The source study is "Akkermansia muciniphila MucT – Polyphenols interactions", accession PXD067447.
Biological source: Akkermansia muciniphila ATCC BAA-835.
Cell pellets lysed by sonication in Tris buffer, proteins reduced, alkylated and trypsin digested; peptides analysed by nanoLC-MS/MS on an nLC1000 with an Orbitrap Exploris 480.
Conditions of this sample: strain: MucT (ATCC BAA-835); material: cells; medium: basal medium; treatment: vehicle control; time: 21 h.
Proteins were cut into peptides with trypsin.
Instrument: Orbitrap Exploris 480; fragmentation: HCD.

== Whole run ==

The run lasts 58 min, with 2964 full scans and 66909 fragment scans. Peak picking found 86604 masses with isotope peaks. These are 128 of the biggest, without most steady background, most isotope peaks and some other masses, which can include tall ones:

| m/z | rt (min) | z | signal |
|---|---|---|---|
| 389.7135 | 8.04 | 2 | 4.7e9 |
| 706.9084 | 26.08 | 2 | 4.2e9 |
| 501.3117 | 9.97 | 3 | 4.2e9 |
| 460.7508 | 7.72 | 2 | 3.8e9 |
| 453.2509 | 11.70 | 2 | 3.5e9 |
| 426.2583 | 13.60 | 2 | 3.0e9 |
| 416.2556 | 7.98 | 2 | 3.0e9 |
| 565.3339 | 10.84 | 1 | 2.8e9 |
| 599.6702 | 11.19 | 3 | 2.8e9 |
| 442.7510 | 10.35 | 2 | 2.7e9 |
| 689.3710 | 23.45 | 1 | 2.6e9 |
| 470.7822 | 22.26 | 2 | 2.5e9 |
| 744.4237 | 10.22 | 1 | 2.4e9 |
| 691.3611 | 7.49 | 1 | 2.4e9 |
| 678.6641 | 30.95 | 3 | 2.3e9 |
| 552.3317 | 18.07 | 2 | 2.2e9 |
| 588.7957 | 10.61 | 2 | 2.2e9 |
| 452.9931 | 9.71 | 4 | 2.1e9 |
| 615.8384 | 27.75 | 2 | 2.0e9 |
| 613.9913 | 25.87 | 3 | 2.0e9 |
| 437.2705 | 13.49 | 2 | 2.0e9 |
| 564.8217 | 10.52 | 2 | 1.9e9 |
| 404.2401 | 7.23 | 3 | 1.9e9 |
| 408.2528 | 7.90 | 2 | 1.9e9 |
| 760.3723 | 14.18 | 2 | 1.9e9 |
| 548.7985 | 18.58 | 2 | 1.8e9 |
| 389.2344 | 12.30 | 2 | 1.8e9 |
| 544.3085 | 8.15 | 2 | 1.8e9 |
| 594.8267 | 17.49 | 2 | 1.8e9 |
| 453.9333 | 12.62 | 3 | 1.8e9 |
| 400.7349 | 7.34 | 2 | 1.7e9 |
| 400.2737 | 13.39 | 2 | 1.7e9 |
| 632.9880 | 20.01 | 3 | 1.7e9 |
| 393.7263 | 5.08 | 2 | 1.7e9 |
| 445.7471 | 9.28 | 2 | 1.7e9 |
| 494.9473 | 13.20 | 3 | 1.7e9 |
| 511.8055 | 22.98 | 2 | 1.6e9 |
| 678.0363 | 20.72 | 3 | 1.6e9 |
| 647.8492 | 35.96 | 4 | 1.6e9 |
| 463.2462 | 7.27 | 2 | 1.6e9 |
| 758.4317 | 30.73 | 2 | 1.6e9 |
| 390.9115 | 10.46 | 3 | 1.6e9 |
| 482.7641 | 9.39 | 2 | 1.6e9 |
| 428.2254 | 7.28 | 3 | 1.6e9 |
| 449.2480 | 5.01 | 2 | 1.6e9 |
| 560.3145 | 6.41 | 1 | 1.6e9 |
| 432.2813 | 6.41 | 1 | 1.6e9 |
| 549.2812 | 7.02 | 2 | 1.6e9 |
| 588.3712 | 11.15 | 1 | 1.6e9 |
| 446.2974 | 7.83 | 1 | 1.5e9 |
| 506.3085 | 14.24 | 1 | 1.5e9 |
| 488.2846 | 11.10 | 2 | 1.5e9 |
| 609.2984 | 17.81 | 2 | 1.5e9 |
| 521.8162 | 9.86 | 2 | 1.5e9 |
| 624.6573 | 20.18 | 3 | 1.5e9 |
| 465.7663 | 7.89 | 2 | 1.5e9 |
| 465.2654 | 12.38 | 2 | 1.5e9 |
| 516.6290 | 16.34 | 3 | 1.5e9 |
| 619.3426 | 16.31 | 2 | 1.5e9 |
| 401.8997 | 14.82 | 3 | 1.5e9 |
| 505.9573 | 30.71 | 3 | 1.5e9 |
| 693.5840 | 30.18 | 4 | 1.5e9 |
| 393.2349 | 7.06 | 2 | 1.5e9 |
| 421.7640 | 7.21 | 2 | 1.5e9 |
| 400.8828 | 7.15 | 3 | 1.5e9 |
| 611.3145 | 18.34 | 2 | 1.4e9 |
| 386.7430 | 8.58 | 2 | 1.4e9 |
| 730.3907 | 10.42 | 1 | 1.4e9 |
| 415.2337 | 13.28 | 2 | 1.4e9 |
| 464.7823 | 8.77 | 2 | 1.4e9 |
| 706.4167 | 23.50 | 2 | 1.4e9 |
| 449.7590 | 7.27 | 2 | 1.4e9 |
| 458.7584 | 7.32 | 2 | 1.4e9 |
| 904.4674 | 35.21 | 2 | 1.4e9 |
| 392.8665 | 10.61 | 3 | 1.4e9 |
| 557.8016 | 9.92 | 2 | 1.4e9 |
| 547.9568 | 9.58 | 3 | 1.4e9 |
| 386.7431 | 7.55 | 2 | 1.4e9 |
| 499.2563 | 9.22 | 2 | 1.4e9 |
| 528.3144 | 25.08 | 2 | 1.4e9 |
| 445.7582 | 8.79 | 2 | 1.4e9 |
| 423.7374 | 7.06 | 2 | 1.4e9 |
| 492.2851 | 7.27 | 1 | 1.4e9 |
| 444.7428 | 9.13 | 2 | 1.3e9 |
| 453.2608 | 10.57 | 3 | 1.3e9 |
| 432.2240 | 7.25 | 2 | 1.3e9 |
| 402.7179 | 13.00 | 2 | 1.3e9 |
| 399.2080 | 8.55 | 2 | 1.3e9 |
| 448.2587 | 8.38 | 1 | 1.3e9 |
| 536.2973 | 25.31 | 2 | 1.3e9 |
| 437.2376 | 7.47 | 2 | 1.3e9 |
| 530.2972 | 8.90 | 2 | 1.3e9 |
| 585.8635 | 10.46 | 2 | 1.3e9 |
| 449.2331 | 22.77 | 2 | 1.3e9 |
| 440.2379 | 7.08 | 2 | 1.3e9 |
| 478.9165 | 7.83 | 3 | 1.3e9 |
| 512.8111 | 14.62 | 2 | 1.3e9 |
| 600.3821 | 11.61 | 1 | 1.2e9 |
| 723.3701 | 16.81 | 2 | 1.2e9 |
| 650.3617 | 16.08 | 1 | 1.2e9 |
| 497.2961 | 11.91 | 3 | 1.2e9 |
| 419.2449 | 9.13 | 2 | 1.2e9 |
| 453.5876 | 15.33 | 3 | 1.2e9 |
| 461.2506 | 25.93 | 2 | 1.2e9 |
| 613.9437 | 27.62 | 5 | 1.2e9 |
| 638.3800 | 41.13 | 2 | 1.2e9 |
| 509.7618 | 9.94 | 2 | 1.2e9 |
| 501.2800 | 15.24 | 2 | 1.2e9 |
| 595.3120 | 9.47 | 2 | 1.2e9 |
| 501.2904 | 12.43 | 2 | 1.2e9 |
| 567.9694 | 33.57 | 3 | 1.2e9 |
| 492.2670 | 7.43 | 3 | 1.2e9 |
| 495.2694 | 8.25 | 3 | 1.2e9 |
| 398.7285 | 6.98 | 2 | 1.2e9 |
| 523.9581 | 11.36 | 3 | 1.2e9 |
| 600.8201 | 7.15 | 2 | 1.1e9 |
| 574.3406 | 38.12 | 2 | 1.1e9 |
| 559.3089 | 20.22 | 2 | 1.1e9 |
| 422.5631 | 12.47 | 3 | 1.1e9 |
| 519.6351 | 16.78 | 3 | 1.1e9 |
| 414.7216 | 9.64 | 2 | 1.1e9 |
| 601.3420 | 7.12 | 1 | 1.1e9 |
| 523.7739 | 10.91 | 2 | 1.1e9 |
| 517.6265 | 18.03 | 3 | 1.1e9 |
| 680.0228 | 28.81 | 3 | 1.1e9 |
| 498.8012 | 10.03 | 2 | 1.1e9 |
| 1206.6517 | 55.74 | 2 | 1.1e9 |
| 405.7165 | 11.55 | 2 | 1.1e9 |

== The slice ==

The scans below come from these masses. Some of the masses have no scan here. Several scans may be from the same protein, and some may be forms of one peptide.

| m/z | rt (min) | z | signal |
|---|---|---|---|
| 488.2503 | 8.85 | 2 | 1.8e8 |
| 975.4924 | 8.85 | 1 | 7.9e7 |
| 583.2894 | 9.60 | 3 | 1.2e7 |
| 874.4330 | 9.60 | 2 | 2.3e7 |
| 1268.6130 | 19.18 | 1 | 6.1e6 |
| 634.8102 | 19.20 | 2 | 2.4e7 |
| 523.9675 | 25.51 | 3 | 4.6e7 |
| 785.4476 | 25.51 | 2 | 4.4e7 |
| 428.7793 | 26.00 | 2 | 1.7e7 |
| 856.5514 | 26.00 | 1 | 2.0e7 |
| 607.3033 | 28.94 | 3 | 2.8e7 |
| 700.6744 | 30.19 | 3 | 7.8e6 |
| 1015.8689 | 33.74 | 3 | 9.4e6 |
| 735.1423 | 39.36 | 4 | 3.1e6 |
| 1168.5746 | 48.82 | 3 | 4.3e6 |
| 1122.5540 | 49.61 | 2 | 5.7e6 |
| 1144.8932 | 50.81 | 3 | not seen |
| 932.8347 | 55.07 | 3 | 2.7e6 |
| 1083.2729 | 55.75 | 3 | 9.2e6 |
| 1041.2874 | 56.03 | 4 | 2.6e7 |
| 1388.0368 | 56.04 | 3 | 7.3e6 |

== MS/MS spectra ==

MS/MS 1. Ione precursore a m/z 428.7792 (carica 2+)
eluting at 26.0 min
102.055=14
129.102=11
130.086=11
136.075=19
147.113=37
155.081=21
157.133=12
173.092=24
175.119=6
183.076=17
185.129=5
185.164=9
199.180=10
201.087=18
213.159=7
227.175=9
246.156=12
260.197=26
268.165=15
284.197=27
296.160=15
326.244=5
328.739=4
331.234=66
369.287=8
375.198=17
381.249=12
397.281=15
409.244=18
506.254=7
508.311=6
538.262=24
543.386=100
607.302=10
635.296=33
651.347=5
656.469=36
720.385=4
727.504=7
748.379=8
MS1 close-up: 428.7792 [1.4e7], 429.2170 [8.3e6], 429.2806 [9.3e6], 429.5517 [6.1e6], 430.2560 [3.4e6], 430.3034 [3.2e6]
Peaks accounted for: y1 147.11; y2 260.20; y3 331.23; y5 543.39; y6 656.47; y6++ 328.74; y7 727.50; b2 201.09; y1-H2O 129.10; y1-NH3 130.09; b2-H2O 183.08; b3-H2O 296.16; b4-H2O 409.24; b5-H2O 508.31; a1 102.06; a2 173.09; internal AI-CO 157.13; internal AI 185.13; internal LV-CO 185.16; internal IL-CO 199.18; internal LV 213.16; internal IL 227.18; internal LVA 284.20; internal ILV 326.24; internal AILV 397.28
Peptide candidates:
- EAILVAIK (99%)
From: Cell division protein FtsA (Amuc_1101, B2UR42)
Likely also present: FRMAELYEAR [z=3] - y1 175.12; y2 246.16; y3 375.20; b4 506.25; y4 538.26; b5 635.30; y5 651.35; b6 748.38

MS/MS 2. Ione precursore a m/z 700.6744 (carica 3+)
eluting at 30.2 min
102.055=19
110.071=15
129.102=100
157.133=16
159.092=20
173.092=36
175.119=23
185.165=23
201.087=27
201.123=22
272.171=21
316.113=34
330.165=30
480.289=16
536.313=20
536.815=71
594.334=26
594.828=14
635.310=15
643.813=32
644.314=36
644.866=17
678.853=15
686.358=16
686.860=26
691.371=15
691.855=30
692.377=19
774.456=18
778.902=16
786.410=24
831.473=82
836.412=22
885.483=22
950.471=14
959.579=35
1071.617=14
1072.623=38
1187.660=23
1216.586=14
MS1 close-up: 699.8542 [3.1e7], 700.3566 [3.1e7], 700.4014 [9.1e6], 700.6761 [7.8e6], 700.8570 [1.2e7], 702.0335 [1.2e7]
Peaks accounted for: y8 786.41; y9 885.48; y15++ 778.90; y16++ 836.41; y18++ 950.47; b2 201.09; b3 316.11; y1-H2O 129.10; a2 173.09; Imm-E 102.06; Imm-H 110.07
Peptide candidates:
- AEDLDSLNDEIVSHGLSTGK (90%)
From: Cell division protein FtsA (Amuc_1101, B2UR42)

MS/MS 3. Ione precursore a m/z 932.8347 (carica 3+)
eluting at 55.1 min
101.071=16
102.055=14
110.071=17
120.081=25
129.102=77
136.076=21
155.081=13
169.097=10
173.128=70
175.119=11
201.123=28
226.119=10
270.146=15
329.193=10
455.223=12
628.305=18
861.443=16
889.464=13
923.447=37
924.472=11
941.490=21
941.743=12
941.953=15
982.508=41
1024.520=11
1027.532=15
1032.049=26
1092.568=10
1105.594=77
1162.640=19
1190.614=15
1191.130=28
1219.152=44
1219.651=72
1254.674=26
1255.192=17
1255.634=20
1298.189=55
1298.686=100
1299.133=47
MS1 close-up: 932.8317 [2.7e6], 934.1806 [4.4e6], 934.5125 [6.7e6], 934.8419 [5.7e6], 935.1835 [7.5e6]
Peaks accounted for: y1 175.12; y7 861.44; y17++ 982.51; y18++ 1032.05; y19++ 1105.59; y21++ 1190.61; y22++ 1219.15; y23++ 1254.67; y24++ 1298.19; b2 201.12; b3-H2O 270.15; b6-H2O 455.22; a2 173.13; Imm-E 102.06; Imm-F 120.08; y22++ isotope 1219.65; y24++ isotope 1298.69
Peptide candidates:
- SISAGGIFVTSAIAREFNIPFLEAER picked at isotope +1 (90%)
From: Cell division protein FtsA (Amuc_1101, B2UR42)

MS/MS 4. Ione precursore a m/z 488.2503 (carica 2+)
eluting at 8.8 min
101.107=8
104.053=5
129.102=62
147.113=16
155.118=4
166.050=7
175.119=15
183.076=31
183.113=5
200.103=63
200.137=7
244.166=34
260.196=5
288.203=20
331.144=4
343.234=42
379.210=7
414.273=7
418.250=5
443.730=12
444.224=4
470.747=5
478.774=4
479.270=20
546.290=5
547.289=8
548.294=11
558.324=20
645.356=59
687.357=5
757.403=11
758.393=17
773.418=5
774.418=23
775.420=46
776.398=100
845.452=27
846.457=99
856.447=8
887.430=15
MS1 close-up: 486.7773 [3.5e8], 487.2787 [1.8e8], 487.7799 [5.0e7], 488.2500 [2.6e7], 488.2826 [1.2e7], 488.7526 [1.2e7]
Peaks accounted for: y1 147.11; y3 343.23; y4 414.27; y6 558.32; y7 645.36; y8 776.40; b2 200.10; b3 331.14; y1-H2O 129.10; y8-H2O 758.39; y9-NH3 887.43; y9-H2O++ 443.73; b2-NH3 183.08; Imm-K 101.11; Imm-M 104.05
Peptide candidates:
- AQMSGSAPVK (99%)
From: Cell division protein FtsA (Amuc_1101, B2UR42)

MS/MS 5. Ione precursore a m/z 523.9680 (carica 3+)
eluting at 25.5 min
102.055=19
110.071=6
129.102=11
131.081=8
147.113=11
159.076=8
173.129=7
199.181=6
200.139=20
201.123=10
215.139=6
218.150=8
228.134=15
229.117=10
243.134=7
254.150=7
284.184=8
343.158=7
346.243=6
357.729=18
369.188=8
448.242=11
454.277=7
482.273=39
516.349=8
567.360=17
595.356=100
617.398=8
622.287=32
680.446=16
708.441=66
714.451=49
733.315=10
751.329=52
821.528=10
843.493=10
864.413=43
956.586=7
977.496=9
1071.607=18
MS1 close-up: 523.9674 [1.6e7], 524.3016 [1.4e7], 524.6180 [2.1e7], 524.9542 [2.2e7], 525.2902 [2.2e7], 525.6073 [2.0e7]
Peaks accounted for: y1 147.11; y3 346.24; y5 516.35; y6 617.40; y7 714.45; y7++ 357.73; y8 843.49; y9 956.59; y10 1071.61; b2 159.08; y1-H2O 129.10; b3-H2O 254.15; a2 131.08; Imm-E 102.06
Peptide candidates:
- ASLNIDLEPTAVAKK (95%)
From: Cell division protein FtsA (Amuc_1101, B2UR42)

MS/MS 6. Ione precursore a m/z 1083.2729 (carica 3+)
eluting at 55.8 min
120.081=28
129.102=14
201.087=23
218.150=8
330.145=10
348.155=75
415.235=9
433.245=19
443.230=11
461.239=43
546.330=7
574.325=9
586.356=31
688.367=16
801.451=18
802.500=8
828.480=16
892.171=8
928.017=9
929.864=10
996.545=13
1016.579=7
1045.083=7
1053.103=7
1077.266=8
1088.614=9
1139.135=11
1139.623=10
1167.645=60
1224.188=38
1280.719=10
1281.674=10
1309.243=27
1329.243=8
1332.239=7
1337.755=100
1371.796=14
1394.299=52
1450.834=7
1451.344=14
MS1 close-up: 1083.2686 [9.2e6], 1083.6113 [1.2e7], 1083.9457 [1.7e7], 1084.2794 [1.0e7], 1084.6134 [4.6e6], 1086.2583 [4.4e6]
Peaks accounted for: y2 218.15; y6 586.36; y8 828.48; y18++ 928.02; y19++ 996.55; y20++ 1053.10; y21++ 1088.61; y22++ 1139.14; y23++ 1167.65; y24++ 1224.19; y25++ 1280.72; y26++ 1309.24; y27++ 1337.76; y28++ 1394.30; y29++ 1450.83; y30+++ 1016.58; b2 201.09; b3 348.16; b4 461.24; b5 574.33; b7 688.37; b8 801.45; y1-H2O 129.10; y27-NH3++ 1329.24; b3-H2O 330.15; b4-H2O 443.23; a4 433.25; a5 546.33; precursor-H2O+++ 1077.27; Imm-F 120.08; y29++ isotope 1451.34
Peptide candidates:
- EAFILGGLIGTAIHSIGRASLNIDLEPTAVAK (99%)
From: Cell division protein FtsA (Amuc_1101, B2UR42)

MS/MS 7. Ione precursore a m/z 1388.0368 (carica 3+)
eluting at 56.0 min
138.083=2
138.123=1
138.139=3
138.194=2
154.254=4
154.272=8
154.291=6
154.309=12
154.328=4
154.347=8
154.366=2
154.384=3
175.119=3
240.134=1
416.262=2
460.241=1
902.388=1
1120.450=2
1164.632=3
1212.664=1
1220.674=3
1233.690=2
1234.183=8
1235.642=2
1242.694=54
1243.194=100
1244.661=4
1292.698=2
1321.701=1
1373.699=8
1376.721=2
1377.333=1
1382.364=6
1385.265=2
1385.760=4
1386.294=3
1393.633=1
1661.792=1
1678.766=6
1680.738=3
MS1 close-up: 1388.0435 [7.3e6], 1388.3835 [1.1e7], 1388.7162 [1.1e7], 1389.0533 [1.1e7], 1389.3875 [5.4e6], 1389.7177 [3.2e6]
Peaks accounted for: y1 175.12; y3 416.26; y12 1376.72; y23++ 1242.69; y26++ 1385.27; b5 460.24; b14 1393.63; b17 1678.77; y23-H2O++ 1233.69; y23-NH3++ 1234.18; precursor-NH3+++ 1382.36; y23++ isotope 1243.19; y26++ isotope 1385.76
Peptide candidates:
- TTSGLVSMSNGQTEGLDPATANLATVIRTAMTRLASEIQR (60%)
From: Cell division protein FtsA (Amuc_1101, B2UR42), if the peptide is right

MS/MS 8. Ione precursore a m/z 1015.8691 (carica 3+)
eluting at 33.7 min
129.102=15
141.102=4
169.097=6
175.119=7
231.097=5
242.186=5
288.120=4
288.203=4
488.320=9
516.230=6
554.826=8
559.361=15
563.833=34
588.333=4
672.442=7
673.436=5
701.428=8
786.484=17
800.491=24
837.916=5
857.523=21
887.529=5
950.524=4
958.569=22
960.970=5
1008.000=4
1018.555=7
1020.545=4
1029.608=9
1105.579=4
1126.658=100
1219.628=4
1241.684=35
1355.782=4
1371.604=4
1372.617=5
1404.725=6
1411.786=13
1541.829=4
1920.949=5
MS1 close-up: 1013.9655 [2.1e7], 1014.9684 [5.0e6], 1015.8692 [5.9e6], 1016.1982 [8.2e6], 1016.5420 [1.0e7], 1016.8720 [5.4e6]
Peaks accounted for: y1 175.12; y2 288.20; y4 488.32; y5 559.36; y6 672.44; y7 786.48; y8 857.52; y9 958.57; y10 1029.61; y11 1126.66; y11++ 563.83; y12 1241.68; y14 1411.79; b2 242.19; b6 588.33; b7 701.43; b8 800.49; b9 887.53; b10 1018.56; b11 1105.58; b12 1219.63; b14 1404.73; y11-H2O++ 554.83; internal PA-CO 141.10; internal PA 169.10; internal TE 231.10; internal TEG 288.12
Peptide candidates:
- LKTTSGLVSMSNGQTEGLDPATANLATVIR (99%)
From: Cell division protein FtsA (Amuc_1101, B2UR42)

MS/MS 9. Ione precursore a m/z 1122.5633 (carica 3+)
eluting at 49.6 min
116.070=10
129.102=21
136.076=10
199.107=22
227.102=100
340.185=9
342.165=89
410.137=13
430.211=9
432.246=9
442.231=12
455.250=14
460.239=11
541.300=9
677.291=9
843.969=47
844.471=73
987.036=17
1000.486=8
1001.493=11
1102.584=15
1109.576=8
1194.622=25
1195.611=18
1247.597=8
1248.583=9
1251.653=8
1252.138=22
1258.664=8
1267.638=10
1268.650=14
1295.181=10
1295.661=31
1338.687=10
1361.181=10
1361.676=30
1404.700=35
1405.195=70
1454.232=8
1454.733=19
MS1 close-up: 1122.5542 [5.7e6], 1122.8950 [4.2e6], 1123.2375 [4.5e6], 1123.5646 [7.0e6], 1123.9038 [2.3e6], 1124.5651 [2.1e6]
Peaks accounted for: y16++ 844.47; y19++ 987.04; y23++ 1194.62; y24++ 1251.65; y25++ 1295.18; b5 460.24; b5-H2O 442.23; b6-H2O 541.30; a5 432.25
Peptide candidates:
- TTSGLVSMSNGQTEGLDPATAN(deam)LATVIRTAMTR (35%)
From: Cell division protein FtsA (Amuc_1101, B2UR42), if the peptide is right

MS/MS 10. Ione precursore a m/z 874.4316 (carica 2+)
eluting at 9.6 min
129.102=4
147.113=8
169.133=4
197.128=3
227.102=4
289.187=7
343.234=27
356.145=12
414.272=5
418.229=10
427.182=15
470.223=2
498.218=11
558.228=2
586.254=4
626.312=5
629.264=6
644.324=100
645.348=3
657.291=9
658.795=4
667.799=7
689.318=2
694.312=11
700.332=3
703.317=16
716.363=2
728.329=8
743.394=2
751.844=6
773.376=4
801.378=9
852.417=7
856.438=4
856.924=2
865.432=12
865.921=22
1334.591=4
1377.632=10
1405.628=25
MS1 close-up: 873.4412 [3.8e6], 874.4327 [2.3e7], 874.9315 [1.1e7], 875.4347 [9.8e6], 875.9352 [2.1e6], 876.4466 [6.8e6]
Against scan 4, this peptide measures about 772.36 Da heavier. Recurring here: scan 4's y1, y3 and y4.
Peaks accounted for: y1 147.11; y3 343.23; y4 414.27; y13++ 716.36; b6 773.38; b12 1334.59; b12++ 667.80; b13 1405.63; b13++ 703.32; b14++ 751.84; b15++ 801.38; y1-H2O 129.10; b12-H2O++ 658.80; b13-H2O++ 694.31; a13 1377.63; precursor-H2O++ 865.43; precursor-NH3++ 865.92; internal PV-CO 169.13; internal PV 197.13
Peptide candidates:
- TTNHYRAQMSGSAPVK (90%)
From: Cell division protein FtsA (Amuc_1101, B2UR42)

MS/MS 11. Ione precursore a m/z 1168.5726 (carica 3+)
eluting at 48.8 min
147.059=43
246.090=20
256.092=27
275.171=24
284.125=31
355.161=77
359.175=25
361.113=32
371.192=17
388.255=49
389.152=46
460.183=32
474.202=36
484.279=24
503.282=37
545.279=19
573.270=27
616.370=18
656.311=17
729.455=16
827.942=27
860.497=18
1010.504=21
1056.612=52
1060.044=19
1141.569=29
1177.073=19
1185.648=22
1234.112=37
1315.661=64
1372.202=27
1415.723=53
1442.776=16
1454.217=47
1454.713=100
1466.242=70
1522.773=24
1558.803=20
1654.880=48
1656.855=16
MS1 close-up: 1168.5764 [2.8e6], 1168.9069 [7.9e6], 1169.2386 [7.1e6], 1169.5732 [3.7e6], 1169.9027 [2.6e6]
Peaks accounted for: y3 275.17; y4 388.26; y5 503.28; y6 616.37; y7 729.46; y8 860.50; y10 1056.61; y11 1185.65; y13 1442.78; y15 1654.88; y15++ 827.94; y18++ 1010.50; y19++ 1060.04; y20++ 1141.57; y21++ 1177.07; y22++ 1234.11; y23++ 1315.66; y24++ 1372.20; y25++ 1415.72; y26++ 1466.24; y27++ 1522.77; b3 389.15; b4 460.18; b5 573.27; b6-H2O 656.31; a5 545.28; internal C(pam)A 246.09; internal C(pam)AL 359.18; internal DC(pam)AL 474.20
Peptide candidates:
- VDC(pam)ALTSLYNAYVDSYPDEKEPVMLIDIGAK (70%)
From: Cell division protein FtsA (Amuc_1101, B2UR42), if the peptide is right

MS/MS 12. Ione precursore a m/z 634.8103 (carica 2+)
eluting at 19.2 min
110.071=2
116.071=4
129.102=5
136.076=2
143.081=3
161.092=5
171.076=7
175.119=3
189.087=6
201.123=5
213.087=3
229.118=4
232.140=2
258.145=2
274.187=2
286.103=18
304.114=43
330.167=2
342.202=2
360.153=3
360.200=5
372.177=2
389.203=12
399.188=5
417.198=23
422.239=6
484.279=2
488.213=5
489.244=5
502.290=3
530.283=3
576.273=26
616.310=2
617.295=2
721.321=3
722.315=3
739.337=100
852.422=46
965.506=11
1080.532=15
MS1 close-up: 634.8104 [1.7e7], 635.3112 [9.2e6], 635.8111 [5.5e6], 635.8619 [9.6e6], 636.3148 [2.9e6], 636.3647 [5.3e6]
Peaks accounted for: y1 175.12; y2 232.14; y3 360.20; y4 489.24; y5 576.27; y6 739.34; y7 852.42; y8 965.51; y9 1080.53; b2 189.09; b3 304.11; b4 417.20; b5 530.28; y6-H2O 721.32; y6-NH3 722.32; b2-H2O 171.08; b3-H2O 286.10; b4-H2O 399.19; a2 161.09; a4 389.20; a5 502.29; internal DL-CO 201.12; internal DL 229.12; internal TDL 330.17; internal DLI 342.20; Imm-Y 136.08
Peptide candidates:
- STDLIYSEQGR (99%)
From: Cell division protein FtsA (Amuc_1101, B2UR42)

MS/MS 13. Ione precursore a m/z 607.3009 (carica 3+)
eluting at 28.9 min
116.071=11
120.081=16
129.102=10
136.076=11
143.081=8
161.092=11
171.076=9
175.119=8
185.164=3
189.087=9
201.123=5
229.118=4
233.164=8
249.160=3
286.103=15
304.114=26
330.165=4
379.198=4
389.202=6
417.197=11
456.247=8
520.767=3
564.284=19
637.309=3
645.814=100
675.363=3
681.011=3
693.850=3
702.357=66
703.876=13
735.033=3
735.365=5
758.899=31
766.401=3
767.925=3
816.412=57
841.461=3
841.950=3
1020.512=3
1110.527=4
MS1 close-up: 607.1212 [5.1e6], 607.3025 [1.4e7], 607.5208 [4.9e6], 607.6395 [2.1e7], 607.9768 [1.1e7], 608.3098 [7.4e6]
Compared with scan 12, this peptide measures about 551.27 Da heavier. Recurring here: scan 12's b2, b3, b4 and y1.
Peaks accounted for: y1 175.12; y7++ 456.25; y8++ 520.77; y9++ 564.28; y10++ 645.81; y11++ 702.36; y12++ 758.90; y13++ 816.41; b2 189.09; b3 304.11; b4 417.20; y6-NH3 766.40; y9-NH3 1110.53; y11-NH3++ 693.85; b2-H2O 171.08; b3-H2O 286.10; a2 161.09; a4 389.20; internal DL-CO 201.12; internal DL 229.12; internal TDL 330.17; Imm-F 120.08; Imm-Y 136.08
Peptide candidates:
- STDLIYSEQGRFFTR (90%)
From: Cell division protein FtsA (Amuc_1101, B2UR42)

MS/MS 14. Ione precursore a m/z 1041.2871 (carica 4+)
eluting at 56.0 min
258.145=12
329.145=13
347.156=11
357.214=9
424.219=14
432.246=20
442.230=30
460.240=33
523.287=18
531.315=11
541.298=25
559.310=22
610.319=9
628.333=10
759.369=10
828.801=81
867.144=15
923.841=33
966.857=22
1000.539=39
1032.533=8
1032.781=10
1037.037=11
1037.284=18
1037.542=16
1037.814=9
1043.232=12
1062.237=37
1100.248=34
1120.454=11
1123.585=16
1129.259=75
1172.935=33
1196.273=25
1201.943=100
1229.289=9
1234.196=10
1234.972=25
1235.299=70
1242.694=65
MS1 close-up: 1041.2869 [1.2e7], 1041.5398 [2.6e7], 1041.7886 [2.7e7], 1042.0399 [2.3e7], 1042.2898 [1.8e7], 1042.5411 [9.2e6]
Peaks accounted for: y23++ 1242.69; y23+++ 828.80; y24+++ 867.14; y26+++ 923.84; y27+++ 966.86; y28+++ 1000.54; y29+++ 1043.23; y30+++ 1062.24; y31+++ 1100.25; y32+++ 1129.26; y33+++ 1172.94; y34+++ 1201.94; y35+++ 1234.97; b4 347.16; b5 460.24; b6 559.31; b4-H2O 329.15; b5-H2O 442.23; b6-H2O 541.30; b7-H2O 628.33; b8-H2O 759.37; a5 432.25; a6 531.32; precursor-NH3++++ 1037.04; internal SGL 258.15; internal SGLV 357.21; precursor-NH3++++ isotope 1037.28; precursor-NH3++++ 2nd isotope 1037.54; y35+++ isotope 1235.30
Peptide candidates:
- TTSGLVSMSNGQTEGLDPATANLATVIRTAMTRLASEIQR (90%)
From: Cell division protein FtsA (Amuc_1101, B2UR42)

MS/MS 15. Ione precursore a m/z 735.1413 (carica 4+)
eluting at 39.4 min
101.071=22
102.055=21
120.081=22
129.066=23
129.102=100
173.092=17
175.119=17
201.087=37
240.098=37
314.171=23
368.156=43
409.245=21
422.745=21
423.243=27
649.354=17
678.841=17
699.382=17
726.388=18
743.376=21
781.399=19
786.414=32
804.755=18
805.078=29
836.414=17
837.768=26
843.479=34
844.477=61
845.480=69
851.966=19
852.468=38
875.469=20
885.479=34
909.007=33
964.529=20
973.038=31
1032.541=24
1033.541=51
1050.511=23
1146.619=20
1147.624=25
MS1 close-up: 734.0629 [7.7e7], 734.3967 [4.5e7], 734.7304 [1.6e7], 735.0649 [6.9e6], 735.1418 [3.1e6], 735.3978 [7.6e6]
Compared with scan 2, the neutral mass is about 837.53 Da heavier. Shared peaks include scan 2's y8, y9 and y16++.
Peaks accounted for: y7 699.38; y8 786.41; y9 885.48; y13++ 678.84; y16++ 836.41; y20++ 1050.51; y21+++ 743.38; y23+++ 804.76; y24+++ 837.77; y25+++ 875.47; b2 201.09; b3 314.17; y1-H2O 129.10; b4-H2O 409.25; b14-NH3++ 726.39; a1 102.06; a2 173.09
Peptide candidates:
- EAILVAIKAEDLDSLNDEIVSHGLSTGK (90%)
From: Cell division protein FtsA (Amuc_1101, B2UR42)

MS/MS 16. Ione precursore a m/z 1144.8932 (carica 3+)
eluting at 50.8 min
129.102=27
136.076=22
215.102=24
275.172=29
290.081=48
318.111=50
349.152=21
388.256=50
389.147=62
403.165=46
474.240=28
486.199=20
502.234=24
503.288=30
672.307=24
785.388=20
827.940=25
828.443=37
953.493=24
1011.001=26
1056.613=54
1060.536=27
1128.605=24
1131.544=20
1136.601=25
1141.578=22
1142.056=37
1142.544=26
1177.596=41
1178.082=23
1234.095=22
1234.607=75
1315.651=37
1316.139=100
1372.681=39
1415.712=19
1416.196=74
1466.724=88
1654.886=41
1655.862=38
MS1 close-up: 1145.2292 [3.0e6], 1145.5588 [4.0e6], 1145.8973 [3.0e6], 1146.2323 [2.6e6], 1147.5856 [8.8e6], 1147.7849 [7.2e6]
Peaks accounted for: y3 275.17; y4 388.26; y5 503.29; y10 1056.61; y15 1654.89; y15++ 827.94; y20++ 1141.58; y22++ 1234.10; y23++ 1315.65; y25++ 1415.71; b2 215.10; b3 318.11; b4 389.15; b5 502.23; y1-H2O 129.10; b7-H2O 672.31; b8-H2O 785.39; a5 474.24; internal DCA 290.08; internal YNA 349.15; internal DCAL 403.17; Imm-Y 136.08; y15++ isotope 828.44
Peptide candidates:
- VDCALTSLYNAYVDSYPDEKEPVMLIDIGAK (90%)
From: Cell division protein FtsA (Amuc_1101, B2UR42)

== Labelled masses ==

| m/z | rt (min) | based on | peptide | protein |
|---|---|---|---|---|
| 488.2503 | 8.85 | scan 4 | AQMSGSAPVK | Cell division protein FtsA (B2UR42) |
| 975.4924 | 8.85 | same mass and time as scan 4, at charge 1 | AQMSGSAPVK | Cell division protein FtsA (B2UR42) |
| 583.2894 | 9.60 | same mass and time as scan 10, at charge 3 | TTNHYRAQMSGSAPVK | Cell division protein FtsA (B2UR42) |
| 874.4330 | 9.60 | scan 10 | TTNHYRAQMSGSAPVK | Cell division protein FtsA (B2UR42) |
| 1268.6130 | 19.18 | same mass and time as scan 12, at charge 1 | STDLIYSEQGR | Cell division protein FtsA (B2UR42) |
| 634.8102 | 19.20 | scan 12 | STDLIYSEQGR | Cell division protein FtsA (B2UR42) |
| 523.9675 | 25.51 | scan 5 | ASLNIDLEPTAVAKK | Cell division protein FtsA (B2UR42) |
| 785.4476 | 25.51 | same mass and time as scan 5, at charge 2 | ASLNIDLEPTAVAKK | Cell division protein FtsA (B2UR42) |
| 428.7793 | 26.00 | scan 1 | EAILVAIK | Cell division protein FtsA (B2UR42) |
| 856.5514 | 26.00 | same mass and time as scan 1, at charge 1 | EAILVAIK | Cell division protein FtsA (B2UR42) |
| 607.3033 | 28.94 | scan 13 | STDLIYSEQGRFFTR | Cell division protein FtsA (B2UR42) |
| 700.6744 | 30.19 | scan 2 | AEDLDSLNDEIVSHGLSTGK | Cell division protein FtsA (B2UR42) |
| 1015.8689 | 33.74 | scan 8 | LKTTSGLVSMSNGQTEGLDPATANLATVIR | Cell division protein FtsA (B2UR42) |
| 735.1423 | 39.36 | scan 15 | EAILVAIKAEDLDSLNDEIVSHGLSTGK | Cell division protein FtsA (B2UR42) |
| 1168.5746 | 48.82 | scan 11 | VDC(pam)ALTSLYNAYVDSYPDEKEPVMLIDIGAK (uncertain) | Cell division protein FtsA (B2UR42), if the peptide is right |
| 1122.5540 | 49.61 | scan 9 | TTSGLVSMSNGQTEGLDPATAN(deam)LATVIRTAMTR (only a guess) | Cell division protein FtsA (B2UR42), if the peptide is right |
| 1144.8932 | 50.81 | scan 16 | VDCALTSLYNAYVDSYPDEKEPVMLIDIGAK | Cell division protein FtsA (B2UR42) |
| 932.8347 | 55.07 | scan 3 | SISAGGIFVTSAIAREFNIPFLEAER picked at isotope +1 | Cell division protein FtsA (B2UR42) |
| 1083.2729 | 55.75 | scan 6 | EAFILGGLIGTAIHSIGRASLNIDLEPTAVAK | Cell division protein FtsA (B2UR42) |
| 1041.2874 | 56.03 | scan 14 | TTSGLVSMSNGQTEGLDPATANLATVIRTAMTRLASEIQR | Cell division protein FtsA (B2UR42) |
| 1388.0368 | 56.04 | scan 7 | TTSGLVSMSNGQTEGLDPATANLATVIRTAMTRLASEIQR (uncertain) | Cell division protein FtsA (B2UR42), if the peptide is right |

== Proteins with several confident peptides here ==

- Scans 1, 2, 3, 4, 5, 6, 8, 10, 12, 13, 14, 15 and 16: 13 peptides of Cell division protein FtsA (Amuc_1101, B2UR42). These scans cover residues 112-269 and 317-349 of its 594 residues. Scans 7, 9 and 11 may belong here too.